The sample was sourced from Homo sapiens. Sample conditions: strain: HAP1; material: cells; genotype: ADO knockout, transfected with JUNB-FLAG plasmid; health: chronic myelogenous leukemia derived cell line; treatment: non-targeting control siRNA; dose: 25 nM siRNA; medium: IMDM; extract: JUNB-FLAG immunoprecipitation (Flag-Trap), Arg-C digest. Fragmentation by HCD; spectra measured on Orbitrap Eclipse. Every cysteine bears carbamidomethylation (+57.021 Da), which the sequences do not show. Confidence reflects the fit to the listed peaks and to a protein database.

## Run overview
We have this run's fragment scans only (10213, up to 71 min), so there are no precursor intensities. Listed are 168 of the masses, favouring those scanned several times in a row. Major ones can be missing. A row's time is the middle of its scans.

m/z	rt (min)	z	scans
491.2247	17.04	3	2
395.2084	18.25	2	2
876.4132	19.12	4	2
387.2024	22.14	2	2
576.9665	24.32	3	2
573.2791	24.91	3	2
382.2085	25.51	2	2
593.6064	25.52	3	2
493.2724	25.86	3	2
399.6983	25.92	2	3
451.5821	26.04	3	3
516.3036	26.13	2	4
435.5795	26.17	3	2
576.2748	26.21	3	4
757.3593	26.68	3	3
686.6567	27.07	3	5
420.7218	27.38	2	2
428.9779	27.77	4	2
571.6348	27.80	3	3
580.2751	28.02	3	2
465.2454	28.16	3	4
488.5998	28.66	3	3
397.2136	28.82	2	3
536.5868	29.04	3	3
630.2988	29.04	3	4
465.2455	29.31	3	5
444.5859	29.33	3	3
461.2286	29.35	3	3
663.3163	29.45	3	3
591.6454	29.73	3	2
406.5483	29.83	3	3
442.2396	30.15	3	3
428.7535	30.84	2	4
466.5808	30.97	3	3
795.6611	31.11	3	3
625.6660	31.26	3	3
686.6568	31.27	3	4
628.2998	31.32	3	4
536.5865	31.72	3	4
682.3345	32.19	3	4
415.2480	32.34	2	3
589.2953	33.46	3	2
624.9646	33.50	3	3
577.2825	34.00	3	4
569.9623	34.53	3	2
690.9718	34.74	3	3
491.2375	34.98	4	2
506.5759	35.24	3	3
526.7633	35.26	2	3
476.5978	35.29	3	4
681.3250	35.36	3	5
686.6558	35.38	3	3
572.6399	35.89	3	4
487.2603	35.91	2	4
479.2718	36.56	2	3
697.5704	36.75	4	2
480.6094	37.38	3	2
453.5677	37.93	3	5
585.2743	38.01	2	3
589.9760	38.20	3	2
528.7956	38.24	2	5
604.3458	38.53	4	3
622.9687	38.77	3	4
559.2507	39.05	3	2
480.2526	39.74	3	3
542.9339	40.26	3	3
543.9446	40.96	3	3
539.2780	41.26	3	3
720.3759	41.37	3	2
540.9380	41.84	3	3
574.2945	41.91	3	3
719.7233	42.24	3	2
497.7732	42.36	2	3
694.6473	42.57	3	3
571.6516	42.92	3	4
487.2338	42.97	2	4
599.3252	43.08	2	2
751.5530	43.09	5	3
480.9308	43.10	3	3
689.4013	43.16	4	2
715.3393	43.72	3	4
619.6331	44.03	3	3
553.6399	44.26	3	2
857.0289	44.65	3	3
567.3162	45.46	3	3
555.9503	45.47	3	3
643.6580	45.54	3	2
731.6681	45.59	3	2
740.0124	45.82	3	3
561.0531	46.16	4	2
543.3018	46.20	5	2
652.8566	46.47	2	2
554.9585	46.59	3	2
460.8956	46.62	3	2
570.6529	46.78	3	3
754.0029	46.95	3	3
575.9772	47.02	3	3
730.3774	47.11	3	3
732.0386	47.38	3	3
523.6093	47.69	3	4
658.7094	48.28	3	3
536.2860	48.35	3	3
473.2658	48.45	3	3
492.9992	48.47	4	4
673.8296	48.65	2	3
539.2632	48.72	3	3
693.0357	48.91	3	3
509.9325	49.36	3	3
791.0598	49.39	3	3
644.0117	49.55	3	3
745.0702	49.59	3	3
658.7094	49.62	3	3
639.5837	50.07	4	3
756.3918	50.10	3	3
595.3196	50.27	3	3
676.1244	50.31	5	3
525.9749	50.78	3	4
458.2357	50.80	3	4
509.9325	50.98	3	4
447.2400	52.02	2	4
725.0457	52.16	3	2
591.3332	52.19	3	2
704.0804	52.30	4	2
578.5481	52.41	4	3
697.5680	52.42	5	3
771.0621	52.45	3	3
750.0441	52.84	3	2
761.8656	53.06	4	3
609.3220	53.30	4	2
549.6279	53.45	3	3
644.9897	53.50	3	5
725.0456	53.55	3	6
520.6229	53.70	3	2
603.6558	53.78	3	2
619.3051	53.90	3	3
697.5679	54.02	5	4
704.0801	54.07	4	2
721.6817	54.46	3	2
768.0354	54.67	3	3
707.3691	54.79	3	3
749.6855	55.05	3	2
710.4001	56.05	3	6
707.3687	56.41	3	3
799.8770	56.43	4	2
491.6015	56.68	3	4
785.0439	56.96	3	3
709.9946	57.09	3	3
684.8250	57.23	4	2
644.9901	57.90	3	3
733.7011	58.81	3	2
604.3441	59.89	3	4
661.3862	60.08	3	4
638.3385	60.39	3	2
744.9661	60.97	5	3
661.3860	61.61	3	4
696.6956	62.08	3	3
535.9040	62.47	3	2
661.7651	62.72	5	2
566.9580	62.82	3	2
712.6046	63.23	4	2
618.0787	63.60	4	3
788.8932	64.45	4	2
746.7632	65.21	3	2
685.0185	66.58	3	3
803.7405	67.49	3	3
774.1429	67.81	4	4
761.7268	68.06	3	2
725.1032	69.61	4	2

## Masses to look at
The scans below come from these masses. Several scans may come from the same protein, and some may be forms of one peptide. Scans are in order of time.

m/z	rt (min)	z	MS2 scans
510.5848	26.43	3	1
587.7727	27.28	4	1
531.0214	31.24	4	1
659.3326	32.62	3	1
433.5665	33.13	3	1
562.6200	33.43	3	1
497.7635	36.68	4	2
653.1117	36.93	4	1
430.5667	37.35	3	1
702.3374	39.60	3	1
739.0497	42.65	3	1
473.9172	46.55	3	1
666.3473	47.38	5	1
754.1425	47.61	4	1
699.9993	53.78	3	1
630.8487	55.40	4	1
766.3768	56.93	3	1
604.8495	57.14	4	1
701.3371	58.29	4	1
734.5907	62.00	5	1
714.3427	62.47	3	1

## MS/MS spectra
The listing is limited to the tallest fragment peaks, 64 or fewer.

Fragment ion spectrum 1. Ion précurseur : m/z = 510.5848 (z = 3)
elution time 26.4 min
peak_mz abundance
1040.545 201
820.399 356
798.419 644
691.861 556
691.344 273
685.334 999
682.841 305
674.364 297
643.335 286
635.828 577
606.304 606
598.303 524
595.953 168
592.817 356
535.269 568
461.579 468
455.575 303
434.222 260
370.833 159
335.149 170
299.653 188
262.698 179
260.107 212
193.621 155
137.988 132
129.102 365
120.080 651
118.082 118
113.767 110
Suggested sequence: MQTENKISPYYR [90%]
Source protein: SAGA-associated factor 29 (SGF29, Q96ES7)
Annotation: b_2 (260.107), y_4++ (299.653), y_4 (598.303), y_10++ (635.828), y_5 (685.334), y_11-NH3++ (691.344), y_6 (798.419)
Further peaks fit a co-eluting peptide: FPTHVKDVATVCR/3 at m/z 510.60, with y_2 (335.149), y_3 (434.222), y_4 (535.269), y_5 (606.304), y_7 (820.399)

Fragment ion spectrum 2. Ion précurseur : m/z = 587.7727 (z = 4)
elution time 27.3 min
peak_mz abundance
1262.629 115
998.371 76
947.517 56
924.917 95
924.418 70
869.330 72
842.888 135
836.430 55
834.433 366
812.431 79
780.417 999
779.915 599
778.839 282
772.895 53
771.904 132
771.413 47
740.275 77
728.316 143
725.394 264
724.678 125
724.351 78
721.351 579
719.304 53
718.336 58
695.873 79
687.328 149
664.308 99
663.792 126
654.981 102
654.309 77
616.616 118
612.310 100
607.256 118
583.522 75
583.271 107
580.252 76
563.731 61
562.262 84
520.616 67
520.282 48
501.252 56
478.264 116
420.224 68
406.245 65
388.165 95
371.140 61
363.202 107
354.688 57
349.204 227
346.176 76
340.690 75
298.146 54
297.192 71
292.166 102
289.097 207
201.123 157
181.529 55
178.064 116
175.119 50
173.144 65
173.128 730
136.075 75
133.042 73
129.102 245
Suggested sequence: CQVLYKTELSKEECCSTGR [99%]
Source protein: Follistatin (FST, P19883)
Annotation: a_1 (133.042), Y immonium (136.075), y_1 (175.119), b_2 (289.097), b_3-NH3 (371.140), b_3 (388.165), y_4 (420.224), b_4 (501.252), y_14+++ (562.262), y_9++ (563.731), y_5 (580.252), parent-H2O++++ (583.271), parent-NH3++++ (583.522), y_10++ (607.256), y_15+++ (616.616), y_16+++ (654.309), y_11++ (663.792), b_5 (664.308), y_17+++ (687.328), y_12-H2O++ (719.304), y_12++ (728.316), y_6 (740.275), y_13++ (778.839), y_14++ (842.888), y_7 (869.330), y_15++ (924.418), y_15++ isotope (924.917), y_8 (998.371)

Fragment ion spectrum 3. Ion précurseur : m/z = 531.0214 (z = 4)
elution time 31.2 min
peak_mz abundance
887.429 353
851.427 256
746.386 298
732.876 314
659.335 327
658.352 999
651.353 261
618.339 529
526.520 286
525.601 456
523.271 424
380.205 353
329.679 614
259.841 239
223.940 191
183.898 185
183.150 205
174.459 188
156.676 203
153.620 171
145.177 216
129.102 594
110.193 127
Suggested sequence: KQQEELMKAFETPEEKR [60%]
Source protein: Splicing factor Cactin (CACTIN, Q8WUQ7), if the peptide is right
Annotation: y_5++ (329.679), y_6++ (380.205), parent-H2O++++ (526.520), y_5 (658.352), b_7 (887.429)

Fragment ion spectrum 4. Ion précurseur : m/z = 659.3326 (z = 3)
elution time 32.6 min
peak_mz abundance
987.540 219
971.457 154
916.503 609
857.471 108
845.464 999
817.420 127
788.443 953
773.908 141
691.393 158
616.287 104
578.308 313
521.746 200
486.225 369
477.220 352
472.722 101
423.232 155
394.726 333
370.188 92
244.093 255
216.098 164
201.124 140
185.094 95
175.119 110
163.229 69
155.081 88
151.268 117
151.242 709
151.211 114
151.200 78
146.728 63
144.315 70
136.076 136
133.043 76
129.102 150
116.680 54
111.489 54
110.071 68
Suggested sequence: NEAKTGADTTAAGPLFQQR [90%]
Source protein: Polyglutamine-binding protein 1 (PQBP1, O60828)
Annotation: internal-GP (155.081), y_1 (175.119), a_2 (216.098), b_2 (244.093), y_6++ (394.726), y_7++ (423.232), b_10-H2O++ (486.225), b_11-H2O++ (521.746), y_4 (578.308), y_5 (691.393), y_6 (788.443), y_7 (845.464), y_8 (916.503), b_10-H2O (971.457), y_9 (987.540)

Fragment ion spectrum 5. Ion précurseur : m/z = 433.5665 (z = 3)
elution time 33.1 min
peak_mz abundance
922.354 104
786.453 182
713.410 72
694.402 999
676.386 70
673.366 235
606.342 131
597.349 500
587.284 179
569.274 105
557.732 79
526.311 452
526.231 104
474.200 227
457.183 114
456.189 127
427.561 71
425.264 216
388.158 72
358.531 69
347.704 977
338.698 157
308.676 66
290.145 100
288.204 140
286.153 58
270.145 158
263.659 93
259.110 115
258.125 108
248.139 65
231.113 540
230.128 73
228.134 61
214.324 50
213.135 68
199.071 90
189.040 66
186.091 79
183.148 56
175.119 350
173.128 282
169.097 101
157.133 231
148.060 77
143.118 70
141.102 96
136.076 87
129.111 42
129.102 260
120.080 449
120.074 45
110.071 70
Suggested sequence: QFESLPATHIR [99%]
Source protein: Metastasis-associated protein MTA2 (MTA2, O94776)
Annotation: H immonium (110.071), F immonium (120.080), internal-PA-CO (141.102), internal-PA (169.097), y_1 (175.119), y_3++ (213.135), a_2 (248.139), b_2-H2O (258.125), b_2-NH3 (259.110), y_4++ (263.659), internal-PAT (270.145), y_2 (288.204), y_6-H2O++ (338.698), y_6++ (347.704), y_3 (425.264), parent-H2O+++ (427.561), b_4-H2O (474.200), y_4 (526.311), b_5-H2O (587.284), y_5 (597.349), y_6-H2O (676.386), y_6 (694.402)

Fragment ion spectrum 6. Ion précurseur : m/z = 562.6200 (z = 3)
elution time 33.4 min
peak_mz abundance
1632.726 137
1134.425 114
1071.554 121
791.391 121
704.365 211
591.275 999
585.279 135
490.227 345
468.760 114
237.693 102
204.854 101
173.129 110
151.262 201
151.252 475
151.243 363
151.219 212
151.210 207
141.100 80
Suggested sequence: NPNKLDVNSLTGEER [90%]
Source protein: Chromodomain-helicase-DNA-binding protein 9 (CHD9, Q3L8U1)
Annotation: y_4 (490.227), y_5 (591.275), y_6 (704.365), y_7 (791.391)

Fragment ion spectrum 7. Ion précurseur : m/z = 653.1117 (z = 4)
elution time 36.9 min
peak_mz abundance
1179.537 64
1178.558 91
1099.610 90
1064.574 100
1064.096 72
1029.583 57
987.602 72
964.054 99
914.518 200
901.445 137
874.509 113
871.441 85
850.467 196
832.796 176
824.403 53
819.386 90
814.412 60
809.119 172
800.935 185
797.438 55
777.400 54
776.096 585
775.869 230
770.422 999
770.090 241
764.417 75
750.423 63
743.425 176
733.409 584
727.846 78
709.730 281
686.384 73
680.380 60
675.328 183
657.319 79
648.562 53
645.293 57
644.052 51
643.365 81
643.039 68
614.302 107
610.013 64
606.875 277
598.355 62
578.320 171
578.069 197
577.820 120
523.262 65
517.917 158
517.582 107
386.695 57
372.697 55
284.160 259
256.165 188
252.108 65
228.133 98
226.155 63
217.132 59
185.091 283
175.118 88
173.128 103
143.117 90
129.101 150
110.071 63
Suggested sequence: not identified
Some peaks fit a peptide that may have been co-isolated: SLSKGDSPVTSPFQNYSSIHSQSR/4 at m/z 653.07, with y_1 (175.118), y_5 (614.302), b_7 (675.328), y_7 (814.412), y_8 (901.445), y_10 (1178.558)

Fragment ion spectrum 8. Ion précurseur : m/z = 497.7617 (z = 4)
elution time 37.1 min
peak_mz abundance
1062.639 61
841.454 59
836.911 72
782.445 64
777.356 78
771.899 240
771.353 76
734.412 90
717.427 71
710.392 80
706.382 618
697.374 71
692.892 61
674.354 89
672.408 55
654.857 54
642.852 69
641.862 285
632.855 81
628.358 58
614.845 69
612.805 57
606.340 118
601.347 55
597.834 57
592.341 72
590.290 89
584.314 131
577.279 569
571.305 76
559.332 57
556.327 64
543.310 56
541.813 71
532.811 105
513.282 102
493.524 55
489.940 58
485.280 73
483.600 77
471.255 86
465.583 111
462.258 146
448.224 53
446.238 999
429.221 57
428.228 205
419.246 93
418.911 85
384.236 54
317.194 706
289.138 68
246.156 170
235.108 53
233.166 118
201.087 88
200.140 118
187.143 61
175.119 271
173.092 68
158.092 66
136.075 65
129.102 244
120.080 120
Suggested sequence: NIREAKEKLEAEMEAAR [99%]
Source protein: Paraspeckle component 1 (PSPC1, Q8WXF1)
Annotation: y_1-NH3 (158.092), internal-EA-CO (173.092), y_1 (175.119), a_2 (200.140), internal-EA (201.087), y_2 (246.156), y_5++ (289.138), y_3 (317.194), b_3 (384.236), y_4-H2O (428.228), y_4 (446.238), b_12+++ (471.255), b_8++ (485.280), b_4 (513.282), b_9-H2O++ (532.811), b_9++ (541.813), y_5 (577.279), b_5 (584.314), b_10-NH3++ (597.834), b_10++ (606.340), b_11-H2O++ (632.855), b_11++ (641.862), b_12-H2O++ (697.374), b_12++ (706.382), b_13++ (771.899), y_7 (777.356), b_7 (841.454)

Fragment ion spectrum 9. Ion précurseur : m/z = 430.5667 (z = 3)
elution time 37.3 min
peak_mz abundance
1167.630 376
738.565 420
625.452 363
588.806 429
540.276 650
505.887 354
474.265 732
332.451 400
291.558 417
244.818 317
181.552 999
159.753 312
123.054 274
Suggested sequence: LPDQFSKLADR [90%]
Source protein: Rap guanine nucleotide exchange factor 6 (RAPGEF6, Q8TEU7)
Annotation: y_4 (474.265), y_9++ (540.276), y_10++ (588.806)

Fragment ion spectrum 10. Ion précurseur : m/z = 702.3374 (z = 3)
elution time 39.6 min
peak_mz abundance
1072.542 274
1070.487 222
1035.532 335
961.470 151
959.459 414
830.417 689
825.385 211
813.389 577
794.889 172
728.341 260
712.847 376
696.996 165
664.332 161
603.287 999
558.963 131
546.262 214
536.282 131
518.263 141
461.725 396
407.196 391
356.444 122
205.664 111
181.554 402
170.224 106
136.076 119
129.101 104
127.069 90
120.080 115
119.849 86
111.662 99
Suggested sequence: QEFIYPEKQEPYSAGYR [90%]
Source protein: Arf-GAP with dual PH domain-containing protein 1 (ADAP1, O75689)
Annotation: F immonium (120.080), Y immonium (136.076), y_7++ (407.196), b_4 (518.263), y_12++ (712.847), y_7 (813.389), b_8 (1035.532), y_9 (1070.487)

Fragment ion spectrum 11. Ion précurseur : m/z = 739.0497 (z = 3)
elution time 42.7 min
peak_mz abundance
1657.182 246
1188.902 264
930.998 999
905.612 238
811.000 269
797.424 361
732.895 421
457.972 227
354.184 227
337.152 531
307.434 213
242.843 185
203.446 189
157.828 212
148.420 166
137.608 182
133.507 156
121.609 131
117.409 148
Suggested sequence: EPQPGLEPREGTEAEPLPLR [60%]
Source protein: Mitogen-activated protein kinase kinase kinase 6 (MAP3K6, O95382), if the peptide is right
Annotation: b_3-H2O (337.152), y_13++ (732.895), y_14++ (797.424), y_17++ (930.998)

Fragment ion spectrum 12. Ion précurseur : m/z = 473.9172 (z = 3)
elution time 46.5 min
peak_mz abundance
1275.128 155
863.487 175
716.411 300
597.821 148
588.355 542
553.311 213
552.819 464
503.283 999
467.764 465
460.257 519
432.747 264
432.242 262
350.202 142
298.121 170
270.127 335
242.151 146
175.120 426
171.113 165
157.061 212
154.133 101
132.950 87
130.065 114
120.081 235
Suggested sequence: EWVAAFQKAVDR [99%]
Source protein: Arf-GAP with dual PH domain-containing protein 1 (ADAP1, O75689)
Annotation: F immonium (120.081), internal-VA (171.113), y_1 (175.120), internal-VAA (242.151), b_2-H2O (298.121), y_6-NH3++ (350.202), y_7++ (432.242), y_7++ isotope (432.747), y_4 (460.257), y_8++ (467.764), y_9++ (503.283), y_10++ (552.819), y_5 (588.355), y_6 (716.411), y_7 (863.487)

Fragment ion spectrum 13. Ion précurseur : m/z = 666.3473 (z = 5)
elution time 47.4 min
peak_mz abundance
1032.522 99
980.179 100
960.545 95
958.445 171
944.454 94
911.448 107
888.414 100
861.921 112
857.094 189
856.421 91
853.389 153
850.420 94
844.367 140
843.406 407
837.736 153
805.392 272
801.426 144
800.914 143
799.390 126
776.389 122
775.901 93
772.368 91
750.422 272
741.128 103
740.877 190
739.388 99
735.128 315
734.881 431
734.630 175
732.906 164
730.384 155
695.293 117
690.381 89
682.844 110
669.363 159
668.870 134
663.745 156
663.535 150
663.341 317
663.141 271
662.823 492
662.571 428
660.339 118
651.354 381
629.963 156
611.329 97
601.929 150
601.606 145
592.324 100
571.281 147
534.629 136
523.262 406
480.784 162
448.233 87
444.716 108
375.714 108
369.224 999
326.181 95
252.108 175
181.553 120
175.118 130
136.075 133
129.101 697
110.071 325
Suggested sequence: KTYPTVKICNYEGPAKIEVDLVTHSDPPR [90%]
Source protein: Nuclear factor NF-kappa-B p100 subunit (NFKB2, Q00653)
Annotation: H immonium (110.071), Y immonium (136.075), y_1 (175.118), y_3 (369.224), y_5 (571.281), y_12++ (682.844), b_6 (690.381), y_13-H2O++ (730.384), y_13++ (739.388), b_15++ (861.921)

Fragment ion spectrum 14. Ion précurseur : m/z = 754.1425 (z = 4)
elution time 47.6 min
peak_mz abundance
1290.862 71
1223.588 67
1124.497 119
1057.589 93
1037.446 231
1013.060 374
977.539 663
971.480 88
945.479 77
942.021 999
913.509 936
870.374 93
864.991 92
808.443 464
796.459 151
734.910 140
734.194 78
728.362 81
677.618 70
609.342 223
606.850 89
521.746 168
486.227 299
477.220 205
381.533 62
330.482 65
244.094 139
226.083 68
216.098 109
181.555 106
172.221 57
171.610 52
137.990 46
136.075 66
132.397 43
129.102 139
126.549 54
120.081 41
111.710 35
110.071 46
Compared with scan 4, this peptide measures about 1037.56 Da heavier. Shared peaks include that scan's b_2. Shifted by that mass, divided by the ion's charge: that scan's y_6++ to 913.509 (y_16++ here), y_7++ to 942.021 (y_17++ here).
Suggested sequence: NEAKTGADTTAAGPLFQQRPYPSPGAVLR [90%]
Source protein: Polyglutamine-binding protein 1 (PQBP1, O60828)
Annotation: F immonium (120.081), Y immonium (136.075), a_2 (216.098), b_2-H2O (226.083), b_2 (244.094), b_10-H2O++ (486.227), b_11-H2O++ (521.746), y_11++ (606.850), y_16+++ (609.342), y_13++ (734.910), y_14++ (808.443), y_15++ (864.991), y_16++ (913.509), y_17++ (942.021), y_18++ (977.539), y_19++ (1013.060)

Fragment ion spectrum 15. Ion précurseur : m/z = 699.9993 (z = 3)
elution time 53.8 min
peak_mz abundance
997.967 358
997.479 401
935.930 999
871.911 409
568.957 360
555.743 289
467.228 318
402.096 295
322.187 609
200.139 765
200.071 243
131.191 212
Suggested sequence: NLEENCCVRPLYIDFR [60%]
Source protein: Transforming growth factor beta-3 proprotein (TGFB3, P10600), if the peptide is right
Annotation: a_2 (200.139), y_2 (322.187), y_14++ (935.930)

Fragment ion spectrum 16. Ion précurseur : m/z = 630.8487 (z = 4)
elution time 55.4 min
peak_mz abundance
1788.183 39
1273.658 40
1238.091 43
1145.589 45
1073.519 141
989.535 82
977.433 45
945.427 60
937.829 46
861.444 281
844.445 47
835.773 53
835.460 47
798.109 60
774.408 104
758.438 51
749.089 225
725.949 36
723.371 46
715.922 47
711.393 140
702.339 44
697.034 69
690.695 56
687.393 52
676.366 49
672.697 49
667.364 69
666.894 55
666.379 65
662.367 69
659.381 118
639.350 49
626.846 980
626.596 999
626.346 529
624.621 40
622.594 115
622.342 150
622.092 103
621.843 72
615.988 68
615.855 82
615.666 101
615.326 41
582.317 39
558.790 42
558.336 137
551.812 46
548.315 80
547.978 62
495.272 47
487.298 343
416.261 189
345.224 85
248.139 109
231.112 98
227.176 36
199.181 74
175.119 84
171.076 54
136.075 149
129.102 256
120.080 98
Suggested sequence: QFLFRPWDVTKLKSDTAAAAVR [99%]
Source protein: Ubiquitin-like modifier-activating enzyme 1 (UBA1, P22314)
Annotation: F immonium (120.080), y_1 (175.119), a_2 (248.139), y_3 (345.224), y_4 (416.261), y_5 (487.298), y_10++ (495.272), y_11++ (551.812), y_6 (558.336), y_12++ (615.855), parent-H2O++++ (626.346), parent-NH3++++ (626.596), parent-NH3++++ isotope (626.846), y_7 (659.381), y_18+++ (662.367), y_13++ (666.379), y_19+++ (711.393), y_14++ (715.922), y_20+++ (749.089), y_8 (774.408), y_21+++ (798.109), y_9 (861.444), y_10 (989.535), b_8-NH3 (1073.519)

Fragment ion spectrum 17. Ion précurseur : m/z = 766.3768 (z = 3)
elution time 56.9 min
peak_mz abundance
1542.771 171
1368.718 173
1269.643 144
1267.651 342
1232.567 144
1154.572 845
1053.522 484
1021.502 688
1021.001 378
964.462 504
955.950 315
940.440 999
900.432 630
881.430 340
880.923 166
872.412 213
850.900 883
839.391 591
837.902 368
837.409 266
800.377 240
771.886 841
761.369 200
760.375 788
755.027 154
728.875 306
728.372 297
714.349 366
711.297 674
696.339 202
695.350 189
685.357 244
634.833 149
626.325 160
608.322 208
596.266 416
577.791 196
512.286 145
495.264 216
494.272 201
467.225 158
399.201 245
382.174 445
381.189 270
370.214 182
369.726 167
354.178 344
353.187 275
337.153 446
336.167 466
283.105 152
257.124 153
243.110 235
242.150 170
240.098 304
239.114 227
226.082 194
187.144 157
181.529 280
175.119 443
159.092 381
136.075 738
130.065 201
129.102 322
Suggested sequence: QQLQVTGDASESAEDIFFRR [90%]
Source protein: Splicing factor Cactin (CACTIN, Q8WUQ7)
Annotation: y_1 (175.119), b_2-H2O (239.114), b_2-NH3 (240.098), b_2 (257.124), b_3-NH3 (353.187), y_5++ (369.726), b_3 (370.214), y_4-NH3 (608.322), y_12++ (714.349), parent-H2O+++ (760.375), y_14++ (800.377), y_15++ (850.900), y_16++ (900.432), y_17-NH3++ (955.950), y_17++ (964.462), y_18++ (1021.001), y_18++ isotope (1021.502), y_10 (1269.643)

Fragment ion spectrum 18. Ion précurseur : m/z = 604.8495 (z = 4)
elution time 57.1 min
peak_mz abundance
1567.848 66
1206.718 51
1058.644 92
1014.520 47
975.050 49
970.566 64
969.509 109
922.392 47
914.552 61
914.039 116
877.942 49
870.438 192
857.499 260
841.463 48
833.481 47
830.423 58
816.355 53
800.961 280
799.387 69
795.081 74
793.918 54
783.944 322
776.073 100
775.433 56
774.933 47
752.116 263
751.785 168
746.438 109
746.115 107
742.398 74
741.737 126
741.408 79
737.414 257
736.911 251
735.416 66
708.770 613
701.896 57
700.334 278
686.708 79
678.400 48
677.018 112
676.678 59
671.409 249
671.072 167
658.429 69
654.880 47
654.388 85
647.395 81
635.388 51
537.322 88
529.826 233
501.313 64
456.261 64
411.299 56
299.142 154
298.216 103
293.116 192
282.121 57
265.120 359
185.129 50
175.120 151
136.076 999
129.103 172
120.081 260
Suggested sequence: YELALILKAMQRPETAATLKR [90%]
Source protein: Small ribosomal subunit protein bS6m (MRPS6, P82932)
Annotation: Y immonium (136.076), y_1 (175.120), internal-LA (185.129), a_2 (265.120), b_2 (293.116), internal-LAL (298.216), internal-LALI (411.299), y_17+++ (647.395), y_18+++ (671.072), y_18+++ isotope (671.409), y_19+++ (708.770), y_13++ (736.911), y_13++ isotope (737.414), y_20+++ (751.785), y_20+++ isotope (752.116), y_14++ (800.961), y_15++ (857.499), y_16++ (914.039), y_17++ (970.566)

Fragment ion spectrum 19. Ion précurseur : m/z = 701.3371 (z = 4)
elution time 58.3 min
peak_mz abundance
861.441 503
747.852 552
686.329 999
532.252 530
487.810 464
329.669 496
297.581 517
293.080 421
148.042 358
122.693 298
Suggested sequence: CGSQFSIALTKDGQVYSWGKGDNQR [50%]
Source protein: E3 ubiquitin-protein ligase HERC2 (HERC2, O95714), if the peptide is right
Annotation: y_4 (532.252), y_13++ (747.852)

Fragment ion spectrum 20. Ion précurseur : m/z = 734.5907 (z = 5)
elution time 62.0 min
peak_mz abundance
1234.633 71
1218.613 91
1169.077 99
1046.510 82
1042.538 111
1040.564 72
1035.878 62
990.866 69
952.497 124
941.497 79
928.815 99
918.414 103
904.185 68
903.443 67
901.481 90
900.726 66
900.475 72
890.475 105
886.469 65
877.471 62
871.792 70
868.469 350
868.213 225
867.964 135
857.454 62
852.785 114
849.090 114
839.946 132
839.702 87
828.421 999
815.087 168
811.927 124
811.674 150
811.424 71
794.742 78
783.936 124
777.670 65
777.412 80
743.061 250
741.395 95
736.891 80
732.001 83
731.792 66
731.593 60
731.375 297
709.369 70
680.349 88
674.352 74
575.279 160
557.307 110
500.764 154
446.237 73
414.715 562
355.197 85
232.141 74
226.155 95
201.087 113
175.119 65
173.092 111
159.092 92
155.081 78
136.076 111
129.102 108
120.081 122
Suggested sequence: AEIIHHLADLLTDQRDEILLANKKDLEEAEGR [90%]
Source protein: Delta-1-pyrroline-5-carboxylate synthase (ALDH18A1, P54886)
Annotation: a_2 (173.092), y_1 (175.119), b_2 (201.087), y_2 (232.141), b_9++ (500.764), b_10++ (557.307), y_12++ (680.349), y_13++ (736.891), y_19+++ (743.061), y_21+++ (815.087), y_22+++ (852.785), y_23+++ (890.475), y_8 (918.414), y_24+++ (928.815), y_25+++ (952.497), y_27+++ (1035.878), b_18++ (1042.538), y_9 (1046.510)

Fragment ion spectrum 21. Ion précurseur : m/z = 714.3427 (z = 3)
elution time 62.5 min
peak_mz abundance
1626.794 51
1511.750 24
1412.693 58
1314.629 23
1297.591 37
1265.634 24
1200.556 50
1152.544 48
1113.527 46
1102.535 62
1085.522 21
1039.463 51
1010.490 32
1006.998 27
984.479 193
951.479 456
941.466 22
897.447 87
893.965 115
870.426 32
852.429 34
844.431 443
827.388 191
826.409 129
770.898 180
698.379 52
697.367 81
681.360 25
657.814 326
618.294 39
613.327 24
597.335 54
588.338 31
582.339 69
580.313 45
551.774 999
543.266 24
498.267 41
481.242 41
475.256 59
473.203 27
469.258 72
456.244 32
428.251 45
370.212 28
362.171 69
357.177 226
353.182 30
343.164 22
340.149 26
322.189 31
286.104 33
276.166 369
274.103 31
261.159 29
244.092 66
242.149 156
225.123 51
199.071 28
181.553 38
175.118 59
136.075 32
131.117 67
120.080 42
Compared with scan 17, this peptide measures about 156.10 Da lighter. The peaks in common include that scan's b_3 and y_1. Shifted by that mass: scan 17's y_10 to 1113.527 (y_9 here).
Suggested sequence: QQLQVTGDASESAEDIFFR [90%]; alternatively QLQQVTGDASESAEDIFFR [10%]
These differ by one swap of neighbours.
Source protein: Splicing factor Cactin (CACTIN, Q8WUQ7)
Annotation for the first candidate: F immonium (120.080), y_1 (175.118), internal-GDA (244.092), internal-TGD (274.103), y_2 (322.189), b_3-NH3 (353.182), b_3 (370.212), y_3 (469.258), b_4-NH3 (481.242), b_4 (498.267), b_5-NH3 (580.313), y_4 (582.339), b_5 (597.335), b_6-NH3 (681.360), y_5 (697.367), b_6 (698.379), y_6 (826.409), b_8-H2O (852.429), b_8 (870.426), y_7 (897.447), b_9 (941.466), y_8 (984.479), y_18++ (1006.998), b_10-H2O (1010.490), y_9 (1113.527), y_10 (1200.556), b_13-H2O (1297.591)

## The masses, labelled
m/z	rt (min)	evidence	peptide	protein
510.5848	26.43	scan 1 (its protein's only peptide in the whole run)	MQTENKISPYYR	SGF29 (rests on one peptide)
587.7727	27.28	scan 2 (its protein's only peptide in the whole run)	CQVLYKTELSKEECCSTGR	FST (rests on one peptide)
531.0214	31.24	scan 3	KQQEELMKAFETPEEKR (uncertain)	CACTIN, if the peptide is right
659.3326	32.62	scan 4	NEAKTGADTTAAGPLFQQR	PQBP1
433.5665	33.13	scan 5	QFESLPATHIR	MTA2
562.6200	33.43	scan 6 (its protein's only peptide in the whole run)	NPNKLDVNSLTGEER	CHD9 (rests on one peptide)
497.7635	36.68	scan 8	NIREAKEKLEAEMEAAR	PSPC1
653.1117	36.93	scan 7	unassigned	-
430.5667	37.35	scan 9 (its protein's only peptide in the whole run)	LPDQFSKLADR	RAPGEF6 (rests on one peptide)
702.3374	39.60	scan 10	QEFIYPEKQEPYSAGYR	ADAP1
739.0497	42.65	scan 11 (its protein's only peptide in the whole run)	EPQPGLEPREGTEAEPLPLR (uncertain)	MAP3K6, if the peptide is right (rests on one peptide)
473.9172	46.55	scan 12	EWVAAFQKAVDR	ADAP1
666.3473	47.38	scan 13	KTYPTVKICNYEGPAKIEVDLVTHSDPPR	NFKB2
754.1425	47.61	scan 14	NEAKTGADTTAAGPLFQQRPYPSPGAVLR	PQBP1
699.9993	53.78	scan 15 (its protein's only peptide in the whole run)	NLEENCCVRPLYIDFR (uncertain)	TGFB3, if the peptide is right (rests on one peptide)
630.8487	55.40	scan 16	QFLFRPWDVTKLKSDTAAAAVR	UBA1
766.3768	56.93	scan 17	QQLQVTGDASESAEDIFFRR	CACTIN
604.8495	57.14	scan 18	YELALILKAMQRPETAATLKR	MRPS6
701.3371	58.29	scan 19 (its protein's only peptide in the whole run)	CGSQFSIALTKDGQVYSWGKGDNQR (uncertain)	HERC2, if the peptide is right (rests on one peptide)
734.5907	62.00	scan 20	AEIIHHLADLLTDQRDEILLANKKDLEEAEGR	ALDH18A1
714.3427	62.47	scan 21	QQLQVTGDASESAEDIFFR	CACTIN

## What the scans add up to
- Scans 4 and 14: 2 peptides of Polyglutamine-binding protein 1 (PQBP1, O60828). These scans cover residues 225-253 of its 265 residues.
- Scans 10 and 12: 2 peptides of Arf-GAP with dual PH domain-containing protein 1 (ADAP1, O75689). These scans cover residues 116-132 and 346-357 of its 374 residues.
- Scans 17 and 21: 2 peptides of Splicing factor Cactin (CACTIN, Q8WUQ7). These scans cover residues 590-609 of its 758 residues. Scan 3 may belong here too.